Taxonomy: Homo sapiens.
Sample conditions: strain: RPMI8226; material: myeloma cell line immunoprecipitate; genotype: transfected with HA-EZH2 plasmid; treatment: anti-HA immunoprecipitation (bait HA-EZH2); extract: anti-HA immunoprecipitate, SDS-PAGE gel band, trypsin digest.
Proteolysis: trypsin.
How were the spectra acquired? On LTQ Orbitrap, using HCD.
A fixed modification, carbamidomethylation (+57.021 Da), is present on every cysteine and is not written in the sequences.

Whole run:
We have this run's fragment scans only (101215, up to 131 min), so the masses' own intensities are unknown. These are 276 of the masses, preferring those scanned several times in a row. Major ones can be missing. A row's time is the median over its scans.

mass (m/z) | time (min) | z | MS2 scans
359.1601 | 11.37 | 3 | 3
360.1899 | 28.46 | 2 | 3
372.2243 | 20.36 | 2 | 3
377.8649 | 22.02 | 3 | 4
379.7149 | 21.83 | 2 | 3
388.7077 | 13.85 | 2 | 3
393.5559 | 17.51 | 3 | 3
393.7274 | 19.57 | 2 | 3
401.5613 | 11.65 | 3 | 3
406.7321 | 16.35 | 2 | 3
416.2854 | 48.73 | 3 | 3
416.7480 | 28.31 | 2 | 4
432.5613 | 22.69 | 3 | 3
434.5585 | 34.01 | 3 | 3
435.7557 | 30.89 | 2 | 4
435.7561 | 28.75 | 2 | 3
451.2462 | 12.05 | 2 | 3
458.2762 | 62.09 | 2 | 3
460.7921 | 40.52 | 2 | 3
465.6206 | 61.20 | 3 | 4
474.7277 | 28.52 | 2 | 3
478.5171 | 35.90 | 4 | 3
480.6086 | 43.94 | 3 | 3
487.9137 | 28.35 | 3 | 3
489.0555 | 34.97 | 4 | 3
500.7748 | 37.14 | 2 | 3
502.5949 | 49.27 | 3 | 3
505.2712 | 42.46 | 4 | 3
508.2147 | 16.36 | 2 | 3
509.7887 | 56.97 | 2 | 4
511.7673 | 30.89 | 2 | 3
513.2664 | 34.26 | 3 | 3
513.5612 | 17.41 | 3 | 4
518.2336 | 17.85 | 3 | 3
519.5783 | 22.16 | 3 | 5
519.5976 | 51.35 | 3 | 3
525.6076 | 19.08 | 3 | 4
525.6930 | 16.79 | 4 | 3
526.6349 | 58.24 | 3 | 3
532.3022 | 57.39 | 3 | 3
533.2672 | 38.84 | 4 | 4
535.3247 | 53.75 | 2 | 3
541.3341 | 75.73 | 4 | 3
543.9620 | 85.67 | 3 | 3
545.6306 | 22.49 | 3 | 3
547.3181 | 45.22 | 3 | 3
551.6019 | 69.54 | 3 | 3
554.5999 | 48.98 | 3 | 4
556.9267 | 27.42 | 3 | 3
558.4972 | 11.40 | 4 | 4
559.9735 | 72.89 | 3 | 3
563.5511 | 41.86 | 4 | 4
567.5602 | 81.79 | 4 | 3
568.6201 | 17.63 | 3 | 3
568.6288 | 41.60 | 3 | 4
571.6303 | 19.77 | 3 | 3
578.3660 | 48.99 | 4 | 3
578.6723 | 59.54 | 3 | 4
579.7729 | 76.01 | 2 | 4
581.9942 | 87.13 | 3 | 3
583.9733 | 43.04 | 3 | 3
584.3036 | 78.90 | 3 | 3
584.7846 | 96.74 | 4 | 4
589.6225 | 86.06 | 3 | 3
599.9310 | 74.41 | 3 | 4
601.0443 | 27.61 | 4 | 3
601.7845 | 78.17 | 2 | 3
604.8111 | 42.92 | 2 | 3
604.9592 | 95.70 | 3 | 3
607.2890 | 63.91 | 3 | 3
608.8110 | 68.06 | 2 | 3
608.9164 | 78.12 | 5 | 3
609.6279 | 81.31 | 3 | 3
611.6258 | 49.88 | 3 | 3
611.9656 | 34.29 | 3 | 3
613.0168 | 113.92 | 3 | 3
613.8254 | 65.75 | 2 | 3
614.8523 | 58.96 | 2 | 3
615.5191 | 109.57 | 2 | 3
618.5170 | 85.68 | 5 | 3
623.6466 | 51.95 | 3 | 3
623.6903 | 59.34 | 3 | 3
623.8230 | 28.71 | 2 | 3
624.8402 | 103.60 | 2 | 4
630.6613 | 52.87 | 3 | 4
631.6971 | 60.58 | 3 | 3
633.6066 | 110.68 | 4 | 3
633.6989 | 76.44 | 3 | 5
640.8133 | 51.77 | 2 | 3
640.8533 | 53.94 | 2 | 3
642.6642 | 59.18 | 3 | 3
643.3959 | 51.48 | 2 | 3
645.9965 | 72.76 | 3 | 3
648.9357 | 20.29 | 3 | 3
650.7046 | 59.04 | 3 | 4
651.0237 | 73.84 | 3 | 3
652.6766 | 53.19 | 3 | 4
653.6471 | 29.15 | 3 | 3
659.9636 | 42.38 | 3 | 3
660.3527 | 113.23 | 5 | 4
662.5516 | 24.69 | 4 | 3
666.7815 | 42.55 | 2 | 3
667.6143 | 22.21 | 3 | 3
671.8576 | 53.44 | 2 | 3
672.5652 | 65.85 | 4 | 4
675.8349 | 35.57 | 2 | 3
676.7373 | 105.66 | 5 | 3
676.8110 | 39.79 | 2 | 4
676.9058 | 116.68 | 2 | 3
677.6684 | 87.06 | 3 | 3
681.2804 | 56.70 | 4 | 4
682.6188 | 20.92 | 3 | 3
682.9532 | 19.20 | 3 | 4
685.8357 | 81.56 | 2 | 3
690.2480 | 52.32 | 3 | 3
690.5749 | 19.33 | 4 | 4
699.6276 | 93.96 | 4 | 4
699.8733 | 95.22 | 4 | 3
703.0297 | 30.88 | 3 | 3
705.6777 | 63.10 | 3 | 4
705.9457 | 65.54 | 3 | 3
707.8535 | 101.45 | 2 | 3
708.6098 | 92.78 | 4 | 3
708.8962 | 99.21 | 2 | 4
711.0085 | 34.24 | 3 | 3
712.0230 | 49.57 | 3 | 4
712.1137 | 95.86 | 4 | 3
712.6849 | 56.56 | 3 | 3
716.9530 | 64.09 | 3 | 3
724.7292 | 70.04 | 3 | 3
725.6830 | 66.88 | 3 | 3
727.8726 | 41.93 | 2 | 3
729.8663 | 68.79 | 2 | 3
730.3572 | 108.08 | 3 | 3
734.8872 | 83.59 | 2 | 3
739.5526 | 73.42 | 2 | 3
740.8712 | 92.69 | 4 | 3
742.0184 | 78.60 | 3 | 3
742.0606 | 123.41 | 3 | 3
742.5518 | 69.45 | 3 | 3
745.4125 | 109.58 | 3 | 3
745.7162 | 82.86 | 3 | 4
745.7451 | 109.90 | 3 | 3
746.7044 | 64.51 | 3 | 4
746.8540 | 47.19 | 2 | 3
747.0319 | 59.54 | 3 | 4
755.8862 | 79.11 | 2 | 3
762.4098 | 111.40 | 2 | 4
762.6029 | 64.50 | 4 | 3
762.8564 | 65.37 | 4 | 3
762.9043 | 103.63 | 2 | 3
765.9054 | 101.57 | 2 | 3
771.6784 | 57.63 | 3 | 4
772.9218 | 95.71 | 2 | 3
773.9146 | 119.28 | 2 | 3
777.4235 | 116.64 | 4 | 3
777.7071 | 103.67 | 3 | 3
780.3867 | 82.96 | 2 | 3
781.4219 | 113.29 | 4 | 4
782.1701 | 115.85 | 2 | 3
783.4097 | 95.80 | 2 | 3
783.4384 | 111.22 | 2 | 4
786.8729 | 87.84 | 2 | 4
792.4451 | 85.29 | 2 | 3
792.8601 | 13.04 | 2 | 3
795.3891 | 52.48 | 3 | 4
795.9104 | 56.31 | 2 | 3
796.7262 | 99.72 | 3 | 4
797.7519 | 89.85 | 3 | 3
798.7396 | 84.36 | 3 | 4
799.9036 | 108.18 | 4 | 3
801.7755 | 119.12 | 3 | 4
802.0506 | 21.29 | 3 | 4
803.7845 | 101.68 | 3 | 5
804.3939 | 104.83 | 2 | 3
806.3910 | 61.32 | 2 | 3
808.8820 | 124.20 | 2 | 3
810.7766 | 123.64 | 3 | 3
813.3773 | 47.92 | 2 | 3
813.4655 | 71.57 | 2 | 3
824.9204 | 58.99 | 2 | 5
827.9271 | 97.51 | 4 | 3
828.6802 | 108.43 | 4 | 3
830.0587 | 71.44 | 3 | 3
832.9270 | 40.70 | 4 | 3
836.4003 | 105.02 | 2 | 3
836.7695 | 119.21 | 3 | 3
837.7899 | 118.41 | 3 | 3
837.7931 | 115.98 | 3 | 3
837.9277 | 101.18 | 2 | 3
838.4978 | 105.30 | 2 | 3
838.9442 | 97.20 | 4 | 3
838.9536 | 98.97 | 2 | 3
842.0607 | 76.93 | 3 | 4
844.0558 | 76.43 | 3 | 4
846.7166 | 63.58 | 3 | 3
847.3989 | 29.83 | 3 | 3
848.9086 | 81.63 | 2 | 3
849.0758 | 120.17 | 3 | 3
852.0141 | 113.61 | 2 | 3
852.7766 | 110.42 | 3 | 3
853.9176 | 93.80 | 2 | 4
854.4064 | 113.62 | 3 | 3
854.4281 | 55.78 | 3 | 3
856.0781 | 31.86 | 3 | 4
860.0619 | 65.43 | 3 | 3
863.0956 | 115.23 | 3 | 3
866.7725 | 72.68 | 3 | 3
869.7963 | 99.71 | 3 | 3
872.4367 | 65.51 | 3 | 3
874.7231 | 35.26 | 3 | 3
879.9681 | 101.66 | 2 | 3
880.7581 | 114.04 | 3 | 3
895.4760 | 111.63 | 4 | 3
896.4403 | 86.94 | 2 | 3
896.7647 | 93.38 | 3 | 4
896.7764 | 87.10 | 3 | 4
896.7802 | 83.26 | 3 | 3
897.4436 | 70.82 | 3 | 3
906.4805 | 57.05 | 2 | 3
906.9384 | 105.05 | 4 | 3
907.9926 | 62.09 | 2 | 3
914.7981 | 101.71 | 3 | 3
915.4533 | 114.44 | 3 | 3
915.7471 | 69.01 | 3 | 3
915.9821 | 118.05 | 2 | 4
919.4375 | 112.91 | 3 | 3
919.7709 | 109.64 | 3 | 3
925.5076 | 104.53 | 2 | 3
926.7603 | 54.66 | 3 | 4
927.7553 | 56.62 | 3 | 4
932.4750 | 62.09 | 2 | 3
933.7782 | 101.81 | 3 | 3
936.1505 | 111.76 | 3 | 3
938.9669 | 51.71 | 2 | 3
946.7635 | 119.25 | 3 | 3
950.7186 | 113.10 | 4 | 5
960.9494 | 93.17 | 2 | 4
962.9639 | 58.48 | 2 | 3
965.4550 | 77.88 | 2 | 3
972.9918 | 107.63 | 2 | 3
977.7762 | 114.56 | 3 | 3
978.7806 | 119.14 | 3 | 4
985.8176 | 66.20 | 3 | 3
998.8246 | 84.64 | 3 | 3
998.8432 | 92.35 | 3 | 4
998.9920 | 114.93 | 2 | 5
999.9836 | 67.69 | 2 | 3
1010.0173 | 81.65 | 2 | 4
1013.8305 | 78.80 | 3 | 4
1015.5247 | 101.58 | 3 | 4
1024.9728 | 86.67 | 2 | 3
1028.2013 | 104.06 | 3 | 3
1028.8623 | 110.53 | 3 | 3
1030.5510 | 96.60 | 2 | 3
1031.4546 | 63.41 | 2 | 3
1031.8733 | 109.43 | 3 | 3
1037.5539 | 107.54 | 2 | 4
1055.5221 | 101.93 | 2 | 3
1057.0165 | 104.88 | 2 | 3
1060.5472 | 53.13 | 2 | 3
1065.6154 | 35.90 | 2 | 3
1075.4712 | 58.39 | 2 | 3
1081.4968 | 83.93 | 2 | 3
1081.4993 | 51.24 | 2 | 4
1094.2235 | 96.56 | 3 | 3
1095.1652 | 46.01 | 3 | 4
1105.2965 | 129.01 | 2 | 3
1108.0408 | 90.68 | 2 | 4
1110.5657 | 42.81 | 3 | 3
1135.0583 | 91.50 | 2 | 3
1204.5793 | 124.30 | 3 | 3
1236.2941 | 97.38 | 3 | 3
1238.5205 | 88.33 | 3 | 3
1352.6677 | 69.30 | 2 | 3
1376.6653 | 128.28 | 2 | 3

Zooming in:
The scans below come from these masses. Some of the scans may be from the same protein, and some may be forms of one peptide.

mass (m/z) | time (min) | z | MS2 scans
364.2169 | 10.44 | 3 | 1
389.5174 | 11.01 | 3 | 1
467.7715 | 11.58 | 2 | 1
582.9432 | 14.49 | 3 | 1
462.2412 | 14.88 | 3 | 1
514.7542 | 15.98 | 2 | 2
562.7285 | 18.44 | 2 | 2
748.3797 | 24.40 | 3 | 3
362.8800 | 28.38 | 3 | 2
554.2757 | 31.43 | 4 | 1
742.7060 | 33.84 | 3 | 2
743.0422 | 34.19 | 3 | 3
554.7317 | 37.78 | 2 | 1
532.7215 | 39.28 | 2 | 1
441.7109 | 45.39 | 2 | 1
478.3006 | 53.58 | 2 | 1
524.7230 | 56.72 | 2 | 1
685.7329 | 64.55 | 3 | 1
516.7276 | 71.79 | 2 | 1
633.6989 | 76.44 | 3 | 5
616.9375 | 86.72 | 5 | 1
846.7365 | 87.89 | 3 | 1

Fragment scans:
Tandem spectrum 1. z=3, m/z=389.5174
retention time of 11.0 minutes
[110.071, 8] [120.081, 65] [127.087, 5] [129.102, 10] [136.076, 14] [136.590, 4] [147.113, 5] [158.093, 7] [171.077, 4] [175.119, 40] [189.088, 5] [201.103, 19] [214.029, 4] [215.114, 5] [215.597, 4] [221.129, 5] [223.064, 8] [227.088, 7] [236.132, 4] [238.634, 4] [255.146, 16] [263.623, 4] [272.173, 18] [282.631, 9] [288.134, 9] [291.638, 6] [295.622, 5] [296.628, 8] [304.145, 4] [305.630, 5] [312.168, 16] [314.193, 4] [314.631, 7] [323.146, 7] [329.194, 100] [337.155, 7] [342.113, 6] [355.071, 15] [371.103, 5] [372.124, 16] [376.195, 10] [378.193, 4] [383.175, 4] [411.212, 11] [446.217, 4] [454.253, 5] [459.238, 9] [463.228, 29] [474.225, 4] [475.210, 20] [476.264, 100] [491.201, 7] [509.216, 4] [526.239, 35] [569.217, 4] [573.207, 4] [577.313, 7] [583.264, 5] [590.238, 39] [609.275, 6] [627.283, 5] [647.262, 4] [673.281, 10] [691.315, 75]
Assigned peaks: {"y(1)": 175.119, "y(2)": 272.173, "y(2)++": 136.590, "y(3)": 329.194, "y(4)": 476.264, "y(4)++": 238.634, "y(5)": 577.313, "b(2)": 304.145, "b(4)": 475.210, "b(5)": 590.238, "b(5)++": 295.622, "y(1)-NH3": 158.093, "y(2)-NH3": 255.146, "y(3)-NH3": 312.168, "y(4)-NH3": 459.238, "b(4)-CH4SO": 411.212, "b(5)-CH4SO": 526.239, "b(5)-NH3": 573.207, "b(6)-CH4SO": 627.283, "b(6)-H2O": 673.281, "imm. F": 120.081}
Possible peptides:
  M[+15.9949]RGNDTFGPR - 0.99
Source protein: A-kinase anchor protein 8-like (AKAP8L, Q9ULX6)

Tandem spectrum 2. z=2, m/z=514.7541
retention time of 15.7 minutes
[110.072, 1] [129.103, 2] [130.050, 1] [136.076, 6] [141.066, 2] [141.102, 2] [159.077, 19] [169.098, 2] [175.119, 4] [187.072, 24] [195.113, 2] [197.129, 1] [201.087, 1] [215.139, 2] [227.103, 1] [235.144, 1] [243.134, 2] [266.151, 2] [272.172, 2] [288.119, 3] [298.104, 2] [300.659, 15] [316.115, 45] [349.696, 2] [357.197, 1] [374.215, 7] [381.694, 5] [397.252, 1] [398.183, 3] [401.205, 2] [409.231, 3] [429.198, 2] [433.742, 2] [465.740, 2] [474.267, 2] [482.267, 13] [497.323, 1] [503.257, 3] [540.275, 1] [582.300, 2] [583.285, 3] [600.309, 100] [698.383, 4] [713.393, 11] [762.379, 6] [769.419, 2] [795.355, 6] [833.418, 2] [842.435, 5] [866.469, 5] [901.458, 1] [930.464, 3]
Assigned peaks: {"y(1)": 175.119, "y(4)": 374.215, "y(5)": 503.257, "y(6)": 600.309, "y(6)++": 300.659, "y(7)": 713.393, "y(7)++": 357.197, "y(8)": 842.435, "b(2)": 187.072, "b(3)": 316.115, "b(4)": 429.198, "y(6)-H2O": 582.300, "y(6)-NH3": 583.285, "b(3)-H2O": 298.104, "a(2)": 159.077, "a(3)": 288.119, "a(4)": 401.205, "internal AE": 201.087, "internal EI-CO": 215.139, "internal PE": 227.103, "internal EI": 243.134}
Possible peptides:
  DAEIPEGAAR - 0.99
Source protein: Insulin receptor substrate 4 (IRS4, O14654)

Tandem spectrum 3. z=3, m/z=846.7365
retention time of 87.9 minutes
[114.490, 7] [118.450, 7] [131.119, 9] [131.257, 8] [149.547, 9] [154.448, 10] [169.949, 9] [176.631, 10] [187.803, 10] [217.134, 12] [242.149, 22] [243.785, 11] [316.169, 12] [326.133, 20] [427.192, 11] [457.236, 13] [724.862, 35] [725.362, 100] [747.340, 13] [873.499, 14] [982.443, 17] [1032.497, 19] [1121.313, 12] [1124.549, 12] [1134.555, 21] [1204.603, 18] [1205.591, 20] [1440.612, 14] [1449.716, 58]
Assigned peaks: none
Possible peptides: none found

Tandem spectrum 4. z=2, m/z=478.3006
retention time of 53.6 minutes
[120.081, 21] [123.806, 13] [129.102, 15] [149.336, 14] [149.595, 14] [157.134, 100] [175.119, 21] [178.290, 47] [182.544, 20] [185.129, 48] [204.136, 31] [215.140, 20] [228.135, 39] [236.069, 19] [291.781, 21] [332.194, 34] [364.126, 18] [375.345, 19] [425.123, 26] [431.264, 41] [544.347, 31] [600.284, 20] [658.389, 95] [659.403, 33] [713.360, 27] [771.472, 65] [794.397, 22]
Assigned peaks: {"y(2)": 204.136, "y(3)": 332.194, "y(4)": 431.264, "y(5)": 544.347, "y(6)": 658.389, "y(7)": 771.472, "b(2)": 185.129, "y(1)-H2O": 129.102, "a(2)": 157.134, "internal IN": 228.135}
Possible peptides:
  ALINLVQGK - 0.99
Source protein: Fanconi anemia group B protein (FANCB, Q8NB91)

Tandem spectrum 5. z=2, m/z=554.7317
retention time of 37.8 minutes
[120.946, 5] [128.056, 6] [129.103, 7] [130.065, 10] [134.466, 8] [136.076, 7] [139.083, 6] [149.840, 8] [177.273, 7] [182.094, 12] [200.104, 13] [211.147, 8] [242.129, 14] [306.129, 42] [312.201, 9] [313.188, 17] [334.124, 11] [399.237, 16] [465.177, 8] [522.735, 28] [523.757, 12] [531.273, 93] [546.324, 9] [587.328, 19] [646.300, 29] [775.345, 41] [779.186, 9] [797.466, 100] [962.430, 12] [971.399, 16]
Assigned peaks: {"y(5)": 531.273, "y(6)": 646.300, "y(7)": 775.345, "b(2)": 334.124, "a(2)": 306.129, "prec-CH4SO++": 522.735}
Possible peptides:
  M[+15.9949]WEDPMGAR - 0.90
Source protein: A-kinase anchor protein 8-like (AKAP8L, Q9ULX6)

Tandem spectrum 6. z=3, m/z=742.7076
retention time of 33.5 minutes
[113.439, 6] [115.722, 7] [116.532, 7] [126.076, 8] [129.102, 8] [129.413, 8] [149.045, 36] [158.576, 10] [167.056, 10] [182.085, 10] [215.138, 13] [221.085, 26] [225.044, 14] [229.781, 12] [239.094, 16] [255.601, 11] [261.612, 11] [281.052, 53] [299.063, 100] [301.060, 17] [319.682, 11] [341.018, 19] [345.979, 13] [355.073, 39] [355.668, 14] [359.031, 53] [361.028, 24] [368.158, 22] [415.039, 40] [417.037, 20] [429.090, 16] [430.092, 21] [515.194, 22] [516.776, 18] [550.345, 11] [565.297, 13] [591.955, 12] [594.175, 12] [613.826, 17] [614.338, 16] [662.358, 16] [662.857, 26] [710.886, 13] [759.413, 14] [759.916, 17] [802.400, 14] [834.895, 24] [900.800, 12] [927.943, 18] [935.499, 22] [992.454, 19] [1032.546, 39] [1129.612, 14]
Assigned peaks: {"y(11)": 935.499, "y(12)": 1032.546, "y(12)++": 516.776, "y(13)": 1129.612, "y(13)++": 565.297, "y(14)++": 613.826, "y(15)++": 662.358, "y(16)++": 710.886, "y(17)++": 759.413, "b(3)": 368.158, "b(4)": 515.194, "y(1)-H2O": 129.102, "y(15)++ M+1": 662.857, "y(17)++ M+1": 759.916}
Possible peptides:
  [-17.0265]-QQQM[+15.9949]PPPPPPPPPPPPAGGTGGK - 0.90
Source protein: Insulin receptor substrate 4 (IRS4, O14654)

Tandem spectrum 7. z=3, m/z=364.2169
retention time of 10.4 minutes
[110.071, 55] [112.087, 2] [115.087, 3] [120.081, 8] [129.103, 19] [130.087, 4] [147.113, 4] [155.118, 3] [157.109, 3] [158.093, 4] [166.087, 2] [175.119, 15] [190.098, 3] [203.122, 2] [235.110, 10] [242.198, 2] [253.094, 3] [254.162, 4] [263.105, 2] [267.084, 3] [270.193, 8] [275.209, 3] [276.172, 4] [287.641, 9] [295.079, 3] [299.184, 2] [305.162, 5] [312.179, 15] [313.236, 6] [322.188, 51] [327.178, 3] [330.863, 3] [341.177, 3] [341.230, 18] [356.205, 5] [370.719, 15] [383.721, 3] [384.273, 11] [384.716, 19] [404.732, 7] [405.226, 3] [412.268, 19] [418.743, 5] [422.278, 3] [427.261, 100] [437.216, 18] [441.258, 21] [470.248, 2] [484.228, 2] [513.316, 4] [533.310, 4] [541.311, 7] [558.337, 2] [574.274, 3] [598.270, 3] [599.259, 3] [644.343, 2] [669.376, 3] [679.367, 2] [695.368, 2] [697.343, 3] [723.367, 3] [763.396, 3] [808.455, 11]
Assigned peaks: {"y(1)": 147.113, "y(2)": 275.209, "y(3)": 422.278, "b(2)": 270.193, "b(3)": 341.230, "b(4)": 412.268, "b(5)": 541.311, "b(6)": 669.376, "y(1)-H2O": 129.103, "y(1)-NH3": 130.087, "y(4)-NH3": 533.310, "a(2)": 242.198, "a(3)": 313.236, "a(4)": 384.273, "a(5)": 513.316, "imm. R-NH3": 112.087, "imm. F": 120.081}
Possible peptides:
  RLAAEQFKK - 0.99
Source protein: A-kinase anchor protein 8 (AKAP8, O43823)

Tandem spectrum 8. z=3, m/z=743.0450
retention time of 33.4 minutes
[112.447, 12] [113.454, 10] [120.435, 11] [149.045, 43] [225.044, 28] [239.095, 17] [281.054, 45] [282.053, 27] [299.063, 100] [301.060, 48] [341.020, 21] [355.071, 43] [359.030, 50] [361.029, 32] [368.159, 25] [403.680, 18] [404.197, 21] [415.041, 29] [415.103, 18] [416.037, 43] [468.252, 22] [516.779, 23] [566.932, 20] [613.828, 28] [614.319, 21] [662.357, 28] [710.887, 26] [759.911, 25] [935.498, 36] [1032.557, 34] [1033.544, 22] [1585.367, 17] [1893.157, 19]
Relative to scan 6, this peptide measures about 1.01 Da heavier. Shared peaks include scan 6's y(11), y(12), y(12)++, y(14)++, y(15)++ and y(16)++.
Assigned peaks: {"y(11)": 935.498, "y(11)++": 468.252, "y(12)": 1032.557, "y(12)++": 516.779, "y(14)++": 613.828, "y(15)++": 662.357, "y(16)++": 710.887, "b(3)-NH3": 368.159}
Possible peptides:
  QQQMPPPPPPPPPPPPAGGTGGK - 0.60
Source protein: Insulin receptor substrate 4 (IRS4, O14654), if the peptide is right

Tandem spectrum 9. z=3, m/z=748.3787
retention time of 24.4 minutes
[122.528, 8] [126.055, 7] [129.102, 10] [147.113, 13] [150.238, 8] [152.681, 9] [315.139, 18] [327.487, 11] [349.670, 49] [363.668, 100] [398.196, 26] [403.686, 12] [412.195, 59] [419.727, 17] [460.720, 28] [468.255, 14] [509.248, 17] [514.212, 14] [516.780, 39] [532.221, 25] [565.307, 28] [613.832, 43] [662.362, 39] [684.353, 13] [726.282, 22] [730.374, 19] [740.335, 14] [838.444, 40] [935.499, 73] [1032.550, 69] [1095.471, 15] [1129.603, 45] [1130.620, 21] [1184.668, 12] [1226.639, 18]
Compared with scan 6, this peptide measures about 17.01 Da heavier. Recurring here: scan 6's y(11), y(12), y(12)++, y(13), y(13)++, y(14)++ and y(15)++. Moved by the same mass: scan 6's b(4) to 532.221.
Assigned peaks: {"y(1)": 147.113, "y(10)": 838.444, "y(10)++": 419.727, "y(11)": 935.499, "y(11)++": 468.255, "y(12)": 1032.550, "y(12)++": 516.780, "y(13)": 1129.603, "y(13)++": 565.307, "y(14)++": 613.832, "y(15)++": 662.362, "b(4)": 532.221, "y(1)-H2O": 129.102, "b(4)-H2O": 514.212}
Possible peptides:
  QQQM[+15.9949]PPPPPPPPPPPPAGGTGGK - 0.90
Source protein: Insulin receptor substrate 4 (IRS4, O14654)

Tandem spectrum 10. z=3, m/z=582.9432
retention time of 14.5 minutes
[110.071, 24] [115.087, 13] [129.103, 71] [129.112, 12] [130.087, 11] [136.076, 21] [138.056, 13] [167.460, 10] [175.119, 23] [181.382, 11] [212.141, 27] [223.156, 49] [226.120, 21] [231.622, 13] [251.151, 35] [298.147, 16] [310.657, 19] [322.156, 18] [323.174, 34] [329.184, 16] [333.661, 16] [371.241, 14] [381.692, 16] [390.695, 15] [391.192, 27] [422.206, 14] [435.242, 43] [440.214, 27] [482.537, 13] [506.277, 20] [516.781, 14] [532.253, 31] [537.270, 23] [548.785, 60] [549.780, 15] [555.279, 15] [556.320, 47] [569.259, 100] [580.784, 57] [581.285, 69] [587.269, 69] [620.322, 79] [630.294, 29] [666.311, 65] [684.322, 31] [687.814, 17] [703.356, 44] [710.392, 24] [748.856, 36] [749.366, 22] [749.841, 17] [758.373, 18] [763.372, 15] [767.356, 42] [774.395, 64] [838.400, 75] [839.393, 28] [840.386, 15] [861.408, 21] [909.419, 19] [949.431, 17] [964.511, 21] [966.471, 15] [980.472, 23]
Assigned peaks: {"y(1)": 175.119, "y(2)": 322.156, "y(3)": 435.242, "y(4)": 506.277, "y(5)": 620.322, "y(6)": 767.356, "y(7)": 838.400, "y(9)++": 532.253, "y(10)++": 580.784, "b(5)": 587.269, "b(6)": 684.322, "b(7)++": 391.192, "b(9)": 980.472, "y(3)-CH4SO": 371.241, "y(5)-CH4SO": 556.320, "y(6)-CH4SO": 703.356, "y(7)-CH4SO": 774.395, "y(8)-NH3": 949.431, "y(10)-CH4SO++": 548.785, "b(4)-H2O": 440.214, "b(5)-H2O": 569.259, "b(6)-H2O": 666.311, "b(6)-H2O++": 333.661, "b(7)-H2O": 763.372, "internal PQ": 226.120, "internal PPQ": 323.174, "internal EKA": 329.184, "y(10)++ M+1": 581.285}
Possible peptides:
  EEKAEPPQAM[+15.9949]NALM[+15.9949]R - 0.99
Source protein: Interleukin enhancer-binding factor 3 (ILF3, Q12906)

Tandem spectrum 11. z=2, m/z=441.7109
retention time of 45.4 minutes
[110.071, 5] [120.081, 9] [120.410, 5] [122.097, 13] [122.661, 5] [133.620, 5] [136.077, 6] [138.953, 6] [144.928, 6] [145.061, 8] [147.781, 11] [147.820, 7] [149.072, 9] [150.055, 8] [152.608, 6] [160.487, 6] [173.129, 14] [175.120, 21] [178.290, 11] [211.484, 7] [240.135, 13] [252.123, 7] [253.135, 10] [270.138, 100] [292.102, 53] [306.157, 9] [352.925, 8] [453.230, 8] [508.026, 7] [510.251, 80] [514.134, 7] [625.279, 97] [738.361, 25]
Assigned peaks: {"y(1)": 175.120, "y(2)": 306.157, "y(3)": 453.230, "y(4)": 510.251, "y(5)": 625.279, "y(6)": 738.361, "b(2)": 145.061, "b(3)-H2O": 240.135, "imm. F": 120.081}
Possible peptides:
  GSLDGFMR - 0.99
Source protein: A-kinase anchor protein 8 (AKAP8, O43823)

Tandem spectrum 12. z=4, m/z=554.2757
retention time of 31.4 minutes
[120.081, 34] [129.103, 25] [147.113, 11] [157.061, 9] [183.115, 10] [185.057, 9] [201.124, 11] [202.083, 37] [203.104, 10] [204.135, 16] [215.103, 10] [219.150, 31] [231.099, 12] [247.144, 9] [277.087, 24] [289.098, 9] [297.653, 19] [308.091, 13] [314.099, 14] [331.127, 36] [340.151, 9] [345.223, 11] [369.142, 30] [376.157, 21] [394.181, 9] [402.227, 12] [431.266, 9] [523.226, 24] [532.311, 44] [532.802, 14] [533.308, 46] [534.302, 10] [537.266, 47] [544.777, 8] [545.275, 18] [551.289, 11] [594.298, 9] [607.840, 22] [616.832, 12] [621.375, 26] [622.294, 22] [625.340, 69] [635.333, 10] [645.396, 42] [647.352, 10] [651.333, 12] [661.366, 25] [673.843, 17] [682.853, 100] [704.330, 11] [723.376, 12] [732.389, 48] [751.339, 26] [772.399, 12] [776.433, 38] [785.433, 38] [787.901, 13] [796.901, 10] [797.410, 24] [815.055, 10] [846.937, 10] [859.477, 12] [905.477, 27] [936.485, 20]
Assigned peaks: {"y(1)": 147.113, "y(5)": 533.308, "y(7)": 661.366, "y(9)": 936.485, "y(10)++": 532.802, "y(12)++": 625.340, "y(13)++": 682.853, "y(14)++": 732.389, "y(15)++": 796.901, "b(2)": 247.144, "b(3)": 394.181, "b(4)": 523.226, "b(5)": 622.294, "b(6)": 751.339, "y(1)-H2O": 129.103, "y(8)-NH3": 772.399, "y(12)-NH3++": 616.832, "y(13)-H2O++": 673.843, "y(14)-H2O++": 723.376, "y(15)-H2O++": 787.901, "b(12)-H2O++": 704.330, "a(2)": 219.150, "a(5)": 594.298, "internal VD": 215.103, "internal M[+15.9949]E": 277.087, "internal VM[+15.9949]E": 376.157, "imm. F": 120.081}
Possible peptides:
  FVM[+15.9949]EVEVDGQKFQGAGSNKK - 0.99
Source protein: Interleukin enhancer-binding factor 3 (ILF3, Q12906)
Likely also present: SNEMITNLGK, 2+, precursor 553.78. Ions: b(2) 202.083, y(2) 204.135, b(3) 331.127, y(4) 431.266, y(5) 532.311, y(6) 645.396, y(7) 776.433, y(8) 905.477

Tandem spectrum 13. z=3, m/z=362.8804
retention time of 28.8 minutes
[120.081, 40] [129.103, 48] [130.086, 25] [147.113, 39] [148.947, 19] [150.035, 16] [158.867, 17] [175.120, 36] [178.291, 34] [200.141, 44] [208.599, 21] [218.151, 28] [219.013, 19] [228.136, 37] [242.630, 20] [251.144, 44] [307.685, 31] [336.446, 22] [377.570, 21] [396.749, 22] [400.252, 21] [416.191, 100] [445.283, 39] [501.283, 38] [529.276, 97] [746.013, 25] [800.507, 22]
Assigned peaks: {"y(1)": 147.113, "y(2)": 218.151, "y(4)": 445.283, "b(4)": 416.191, "b(4)++": 208.599, "b(5)": 529.276, "y(1)-H2O": 129.103, "y(1)-NH3": 130.086, "y(2)-H2O": 200.141, "a(5)": 501.283}
Possible peptides:
  SGRDLINLAK - 0.95
Source protein: rRNA 2'-O-methyltransferase fibrillarin (FBL, P22087)

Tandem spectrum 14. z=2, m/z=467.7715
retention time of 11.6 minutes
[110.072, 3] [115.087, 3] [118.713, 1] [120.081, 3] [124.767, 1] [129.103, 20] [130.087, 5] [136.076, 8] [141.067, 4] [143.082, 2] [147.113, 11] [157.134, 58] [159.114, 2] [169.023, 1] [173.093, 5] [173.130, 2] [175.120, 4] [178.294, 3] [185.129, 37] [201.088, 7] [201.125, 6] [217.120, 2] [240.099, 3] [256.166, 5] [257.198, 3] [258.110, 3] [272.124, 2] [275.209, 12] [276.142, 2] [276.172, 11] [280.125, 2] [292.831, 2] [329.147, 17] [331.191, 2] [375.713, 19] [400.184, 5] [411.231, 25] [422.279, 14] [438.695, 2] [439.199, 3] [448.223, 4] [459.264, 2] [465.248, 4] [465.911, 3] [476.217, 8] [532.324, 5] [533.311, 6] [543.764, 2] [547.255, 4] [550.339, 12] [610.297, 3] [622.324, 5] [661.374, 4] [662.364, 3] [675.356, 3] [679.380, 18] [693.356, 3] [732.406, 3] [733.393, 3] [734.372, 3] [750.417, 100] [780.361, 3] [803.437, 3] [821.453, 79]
Compared with scan 7, this peptide measures about 156.10 Da lighter. Shared peaks include that scan's y(1), y(2) and y(3). Shifted by that mass: scan 7's b(3) to 185.129 (b(2) here), b(4) to 256.166 (b(3) here).
Assigned peaks: {"y(1)": 147.113, "y(2)": 275.209, "y(3)": 422.279, "y(4)": 550.339, "y(5)": 679.380, "y(6)": 750.417, "y(6)++": 375.713, "y(7)": 821.453, "y(7)++": 411.231, "b(2)": 185.129, "b(3)": 256.166, "y(1)-H2O": 129.103, "y(1)-NH3": 130.087, "y(2)-H2O": 257.198, "y(4)-H2O": 532.324, "y(4)-NH3": 533.311, "y(5)-H2O": 661.374, "y(5)-H2O++": 331.191, "y(6)-H2O": 732.406, "y(6)-NH3": 733.393, "y(7)-H2O": 803.437, "a(2)": 157.134, "prec-NH3++": 459.264, "internal AA-CO": 115.087, "internal AA": 143.082, "internal AE-CO": 173.093, "internal AE": 201.088, "internal EQ-H2O": 240.099, "internal EQ": 258.110, "internal AAE": 272.124, "internal FK": 276.172, "internal AEQ": 329.147, "internal AAEQ": 400.184, "internal AEQF": 476.217, "imm. F": 120.081}
Possible peptides:
  LAAEQFKK - 0.99
Source protein: A-kinase anchor protein 8 (AKAP8, O43823)

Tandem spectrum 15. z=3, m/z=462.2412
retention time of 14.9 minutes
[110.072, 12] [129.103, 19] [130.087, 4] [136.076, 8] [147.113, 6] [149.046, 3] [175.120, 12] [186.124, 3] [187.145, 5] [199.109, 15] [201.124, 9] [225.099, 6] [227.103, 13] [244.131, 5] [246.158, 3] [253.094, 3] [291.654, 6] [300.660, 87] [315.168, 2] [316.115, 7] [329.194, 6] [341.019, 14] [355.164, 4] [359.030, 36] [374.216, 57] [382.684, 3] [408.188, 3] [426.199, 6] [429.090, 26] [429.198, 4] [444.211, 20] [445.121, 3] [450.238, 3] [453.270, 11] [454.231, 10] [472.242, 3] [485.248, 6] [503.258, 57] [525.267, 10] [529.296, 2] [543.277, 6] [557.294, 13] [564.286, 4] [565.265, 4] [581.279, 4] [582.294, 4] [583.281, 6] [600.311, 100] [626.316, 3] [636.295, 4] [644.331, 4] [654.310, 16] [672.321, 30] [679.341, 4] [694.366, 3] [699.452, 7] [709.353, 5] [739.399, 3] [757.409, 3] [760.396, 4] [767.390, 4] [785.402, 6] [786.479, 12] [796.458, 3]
Compared with scan 2, the neutral mass is about 356.21 Da heavier. Shared peaks include that scan's y(1), y(4), y(5), y(6) and y(6)++. Moved by the same mass: that scan's b(2) to 543.277 (b(5) here), b(3) to 672.321 (b(6) here), b(4) to 785.402 (b(7) here).
Assigned peaks: {"y(1)": 175.120, "y(2)": 246.158, "y(4)": 374.216, "y(5)": 503.258, "y(6)": 600.311, "y(6)++": 300.660, "b(4)": 472.242, "b(5)": 543.277, "b(6)": 672.321, "b(7)": 785.402, "y(5)-H2O": 485.248, "y(6)-NH3": 583.281, "y(6)-H2O++": 291.654, "b(4)-H2O": 454.231, "b(5)-H2O": 525.267, "b(6)-H2O": 654.310, "b(7)-H2O": 767.390, "a(2)": 201.124, "a(7)": 757.409, "internal PE-CO": 199.109, "internal PE": 227.103, "internal KD": 244.131, "internal KDA": 315.168, "internal DAE": 316.115, "internal PEGA": 355.164, "internal PEGAA": 426.199, "internal DAEI": 429.198, "internal KDAE": 444.211}
Possible peptides:
  EVKDAEIPEGAAR - 0.99
Source protein: Insulin receptor substrate 4 (IRS4, O14654)

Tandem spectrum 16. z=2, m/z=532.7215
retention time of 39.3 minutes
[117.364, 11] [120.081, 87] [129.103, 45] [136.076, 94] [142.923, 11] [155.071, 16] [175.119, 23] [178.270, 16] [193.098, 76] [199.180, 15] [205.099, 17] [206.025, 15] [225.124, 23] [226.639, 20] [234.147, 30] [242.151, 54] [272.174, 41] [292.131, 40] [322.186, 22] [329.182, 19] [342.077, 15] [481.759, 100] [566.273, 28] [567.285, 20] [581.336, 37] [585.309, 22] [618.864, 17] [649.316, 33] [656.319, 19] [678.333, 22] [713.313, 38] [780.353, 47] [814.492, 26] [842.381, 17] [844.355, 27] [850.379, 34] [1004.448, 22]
Assigned peaks: {"y(1)": 175.119, "y(2)": 272.174, "y(4)": 566.273, "y(5)": 713.313, "y(6)": 844.355, "y(5)-CH4SO": 649.316, "y(6)-CH4SO": 780.353, "a(2)": 193.098, "imm. F": 120.081, "imm. Y": 136.076}
Possible peptides:
  GYMM[+15.9949]M[+15.9949]FPR - 0.98
Source protein: Insulin receptor substrate 4 (IRS4, O14654)

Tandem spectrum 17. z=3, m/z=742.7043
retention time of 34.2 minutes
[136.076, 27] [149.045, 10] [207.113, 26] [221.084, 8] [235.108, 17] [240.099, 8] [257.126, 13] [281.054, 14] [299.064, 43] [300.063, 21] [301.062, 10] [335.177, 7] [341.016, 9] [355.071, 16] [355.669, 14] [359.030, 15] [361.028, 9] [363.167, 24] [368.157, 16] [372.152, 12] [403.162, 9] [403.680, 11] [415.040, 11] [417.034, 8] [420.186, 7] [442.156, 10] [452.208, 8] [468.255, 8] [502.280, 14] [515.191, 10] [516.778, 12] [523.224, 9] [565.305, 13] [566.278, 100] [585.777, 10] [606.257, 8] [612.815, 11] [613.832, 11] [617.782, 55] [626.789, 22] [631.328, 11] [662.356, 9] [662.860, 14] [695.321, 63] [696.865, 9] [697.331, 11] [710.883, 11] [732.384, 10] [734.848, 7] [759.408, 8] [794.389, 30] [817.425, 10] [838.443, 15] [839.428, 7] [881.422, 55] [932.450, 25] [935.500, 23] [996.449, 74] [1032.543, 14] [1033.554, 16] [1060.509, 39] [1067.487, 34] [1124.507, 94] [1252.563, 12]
Same precursor as scan 6. Recurring here: that scan's y(11), y(12), y(12)++, y(13)++, y(14)++, y(15)++, y(16)++ and y(17)++.
Assigned peaks: {"y(10)": 838.443, "y(11)": 935.500, "y(11)++": 468.255, "y(12)": 1032.543, "y(12)++": 516.778, "y(13)++": 565.305, "y(14)++": 613.832, "y(15)++": 662.356, "y(16)++": 710.883, "y(17)++": 759.408, "b(2)": 240.099, "b(3)": 368.157, "b(4)": 515.191, "y(15)++ M+1": 662.860, "y(12) M+1": 1033.554}
Possible peptides:
  [-17.0265]-QQQM[+15.9949]PPPPPPPPPPPPAGGTGGK - 0.90
Source protein: Insulin receptor substrate 4 (IRS4, O14654)

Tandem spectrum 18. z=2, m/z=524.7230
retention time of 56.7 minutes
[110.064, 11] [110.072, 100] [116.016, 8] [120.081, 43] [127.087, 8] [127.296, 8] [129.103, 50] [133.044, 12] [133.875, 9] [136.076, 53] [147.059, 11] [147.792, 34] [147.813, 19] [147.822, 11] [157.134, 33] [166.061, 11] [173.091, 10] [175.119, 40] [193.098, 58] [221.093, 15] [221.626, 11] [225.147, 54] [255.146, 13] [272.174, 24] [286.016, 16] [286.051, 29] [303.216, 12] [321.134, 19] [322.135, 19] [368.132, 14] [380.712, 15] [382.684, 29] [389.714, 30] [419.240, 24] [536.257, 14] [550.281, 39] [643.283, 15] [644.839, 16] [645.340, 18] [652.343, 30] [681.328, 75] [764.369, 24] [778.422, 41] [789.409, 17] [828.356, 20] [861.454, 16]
Relative to scan 16, the neutral mass is about 16.00 Da lighter. Shared peaks include scan 16's y(1) and y(2). Moved by the same mass: that scan's y(4) to 550.281, y(6) to 828.356.
Assigned peaks: {"y(1)": 175.119, "y(2)": 272.174, "y(3)": 419.240, "y(4)": 550.281, "y(5)": 681.328, "y(6)": 828.356, "b(2)": 221.093, "b(3)": 368.132, "y(2)-NH3": 255.146, "a(2)": 193.098, "imm. F": 120.081, "imm. Y": 136.076}
Possible peptides:
  GYM[+15.9949]MMFPR - 0.99
Source protein: Insulin receptor substrate 4 (IRS4, O14654)

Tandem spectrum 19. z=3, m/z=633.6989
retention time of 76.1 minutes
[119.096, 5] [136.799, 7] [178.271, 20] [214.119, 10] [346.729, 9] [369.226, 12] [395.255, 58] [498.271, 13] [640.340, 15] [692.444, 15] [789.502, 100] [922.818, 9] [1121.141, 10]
Assigned peaks: {"y(3)": 369.226, "y(6)": 692.444, "y(6)++": 346.729, "y(7)": 789.502, "y(7)++": 395.255, "b(3)": 214.119, "b(7)": 498.271, "b(9)": 640.340}
Possible peptides:
  AAAAAAAAAASGAAIPPLIPPR - 0.90
Source protein: Insulin receptor substrate 4 (IRS4, O14654)

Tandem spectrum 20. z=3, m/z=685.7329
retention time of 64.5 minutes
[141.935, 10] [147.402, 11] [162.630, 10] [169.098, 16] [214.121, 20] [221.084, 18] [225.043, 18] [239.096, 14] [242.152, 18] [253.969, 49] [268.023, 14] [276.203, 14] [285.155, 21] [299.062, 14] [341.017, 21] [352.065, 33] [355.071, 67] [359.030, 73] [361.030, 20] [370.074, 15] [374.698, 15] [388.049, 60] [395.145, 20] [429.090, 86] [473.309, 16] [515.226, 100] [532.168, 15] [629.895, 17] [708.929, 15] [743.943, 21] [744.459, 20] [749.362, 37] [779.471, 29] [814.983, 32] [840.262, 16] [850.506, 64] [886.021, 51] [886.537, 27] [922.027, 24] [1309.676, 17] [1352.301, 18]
Assigned peaks: {"y(8)++": 473.309, "y(15)++": 743.943, "y(16)++": 779.471, "y(17)++": 814.983, "y(18)++": 850.506, "y(19)++": 886.021, "b(3)": 214.121, "b(4)": 285.155}
Possible peptides:
  AAAAAAAAAASGAAIPPLIPPRR - 0.90
Source protein: Insulin receptor substrate 4 (IRS4, O14654)

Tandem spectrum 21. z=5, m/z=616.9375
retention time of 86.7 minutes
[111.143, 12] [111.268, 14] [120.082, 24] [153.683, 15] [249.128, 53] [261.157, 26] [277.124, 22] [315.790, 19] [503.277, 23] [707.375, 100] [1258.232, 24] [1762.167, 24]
Assigned peaks: {"y(5)": 707.375, "y(8)++": 503.277, "b(2)": 261.157, "imm. F": 120.082}
Possible peptides:
  FLPSLVNLHSAHTKLQTWGQIFEKQR picked at isotope +2 - 0.30
  FLPSLVN[+0.9840]LHSAHTKLQTWGQIFEKQR picked at isotope +1 - 0.20
  FLPSLVNLHSAHTKLQ[+0.9840]TWGQIFEKQR picked at isotope +1 - 0.05
Source protein: KICSTOR subunit 2 (KICS2, Q96MD2), if the peptide is right

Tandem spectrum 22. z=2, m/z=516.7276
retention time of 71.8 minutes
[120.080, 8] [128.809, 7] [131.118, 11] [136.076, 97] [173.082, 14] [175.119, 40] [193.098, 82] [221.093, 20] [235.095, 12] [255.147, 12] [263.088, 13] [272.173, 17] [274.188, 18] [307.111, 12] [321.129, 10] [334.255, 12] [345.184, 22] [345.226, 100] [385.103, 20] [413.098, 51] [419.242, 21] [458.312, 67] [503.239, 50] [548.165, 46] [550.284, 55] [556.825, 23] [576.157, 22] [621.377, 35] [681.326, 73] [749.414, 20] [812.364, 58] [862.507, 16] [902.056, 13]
Relative to scan 18, this peptide measures about 15.99 Da lighter. Recurring here: scan 18's b(2), y(1), y(2), y(3), y(4) and y(5). Shifted by that mass: scan 18's y(6) to 812.364.
Assigned peaks: {"y(1)": 175.119, "y(2)": 272.173, "y(3)": 419.242, "y(4)": 550.284, "y(5)": 681.326, "y(6)": 812.364, "b(2)": 221.093, "y(2)-NH3": 255.147, "a(2)": 193.098, "internal MM-CO": 235.095, "internal MM": 263.088, "imm. F": 120.080, "imm. Y": 136.076}
Possible peptides:
  GYMMMFPR - 0.99
Source protein: Insulin receptor substrate 4 (IRS4, O14654)

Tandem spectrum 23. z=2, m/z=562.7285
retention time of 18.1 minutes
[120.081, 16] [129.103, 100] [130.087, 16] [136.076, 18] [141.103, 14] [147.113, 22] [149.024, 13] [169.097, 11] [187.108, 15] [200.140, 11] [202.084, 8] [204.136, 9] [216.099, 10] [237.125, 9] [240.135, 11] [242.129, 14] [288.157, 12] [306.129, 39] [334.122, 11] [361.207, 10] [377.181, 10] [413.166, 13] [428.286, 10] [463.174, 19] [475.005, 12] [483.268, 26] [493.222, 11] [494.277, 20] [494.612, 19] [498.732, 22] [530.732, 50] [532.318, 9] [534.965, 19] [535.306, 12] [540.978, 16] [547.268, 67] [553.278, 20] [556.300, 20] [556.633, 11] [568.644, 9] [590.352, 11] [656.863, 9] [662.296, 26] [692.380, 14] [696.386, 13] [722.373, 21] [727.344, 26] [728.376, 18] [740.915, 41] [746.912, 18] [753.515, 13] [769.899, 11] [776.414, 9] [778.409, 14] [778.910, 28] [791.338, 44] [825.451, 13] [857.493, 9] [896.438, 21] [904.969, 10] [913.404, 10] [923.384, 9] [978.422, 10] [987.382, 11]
Compared with scan 5, the neutral mass is about 15.99 Da heavier. Recurring here: scan 5's b(2). Shifted by that mass: that scan's y(5) to 547.268, y(6) to 662.296, y(7) to 791.338.
Assigned peaks: {"y(5)": 547.268, "y(6)": 662.296, "y(7)": 791.338, "b(2)": 334.122, "y(5)-CH4SO": 483.268, "y(7)-CH4SO": 727.344, "a(2)": 306.129, "prec-CH4SO++": 530.732}
Possible peptides:
  M[+15.9949]WEDPM[+15.9949]GAR - 0.90
Source protein: A-kinase anchor protein 8-like (AKAP8L, Q9ULX6)

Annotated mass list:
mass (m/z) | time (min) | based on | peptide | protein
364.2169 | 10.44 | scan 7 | RLAAEQFKK | AKAP8
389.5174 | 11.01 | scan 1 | M[+15.9949]RGNDTFGPR | AKAP8L
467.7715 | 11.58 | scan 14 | LAAEQFKK | AKAP8
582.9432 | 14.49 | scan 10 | EEKAEPPQAM[+15.9949]NALM[+15.9949]R | ILF3
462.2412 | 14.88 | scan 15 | EVKDAEIPEGAAR | IRS4
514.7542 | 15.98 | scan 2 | DAEIPEGAAR | IRS4
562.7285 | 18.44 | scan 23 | M[+15.9949]WEDPM[+15.9949]GAR | AKAP8L
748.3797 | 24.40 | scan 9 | QQQM[+15.9949]PPPPPPPPPPPPAGGTGGK | IRS4
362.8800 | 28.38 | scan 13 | SGRDLINLAK | FBL
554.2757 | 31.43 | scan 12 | FVM[+15.9949]EVEVDGQKFQGAGSNKK | ILF3
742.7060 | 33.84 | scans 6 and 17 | [-17.0265]-QQQM[+15.9949]PPPPPPPPPPPPAGGTGGK | IRS4
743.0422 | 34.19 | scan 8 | QQQMPPPPPPPPPPPPAGGTGGK (uncertain) | IRS4, if the peptide is right
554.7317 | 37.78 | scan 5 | M[+15.9949]WEDPMGAR | AKAP8L
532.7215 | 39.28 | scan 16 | GYMM[+15.9949]M[+15.9949]FPR | IRS4
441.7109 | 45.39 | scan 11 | GSLDGFMR | AKAP8
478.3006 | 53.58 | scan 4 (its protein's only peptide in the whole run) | ALINLVQGK | FANCB (rests on one peptide)
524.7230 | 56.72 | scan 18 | GYM[+15.9949]MMFPR | IRS4
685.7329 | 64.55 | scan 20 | AAAAAAAAAASGAAIPPLIPPRR | IRS4
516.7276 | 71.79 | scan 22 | GYMMMFPR | IRS4
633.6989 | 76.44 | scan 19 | AAAAAAAAAASGAAIPPLIPPR | IRS4
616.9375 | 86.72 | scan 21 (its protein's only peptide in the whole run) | FLPSLVNLHSAHTKLQTWGQIFEKQR picked at isotope +2 (only a guess) | KICS2, if the peptide is right (rests on one peptide)
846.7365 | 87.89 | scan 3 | unlabelled | -

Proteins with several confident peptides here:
- Scans 1, 5 and 23: 2 peptides of A-kinase anchor protein 8-like (AKAP8L, Q9ULX6). These scans cover residues 170-179 and 200-208 of its 646 residues.
- Scans 2, 6, 9, 15, 16, 17, 18, 19, 20 and 22: 6 peptides of Insulin receptor substrate 4 (IRS4, O14654). These scans cover residues 124-146, 624-646, 672-684 and 742-749 of its 1257 residues. Scan 8 may belong here too.
- Scans 7, 11 and 14: 3 peptides of A-kinase anchor protein 8 (AKAP8, O43823). These scans cover residues 181-188 and 509-517 of its 692 residues.
- Scans 10 and 12: 2 peptides of Interleukin enhancer-binding factor 3 (ILF3, Q12906). These scans cover residues 394-408 and 555-574 of its 894 residues.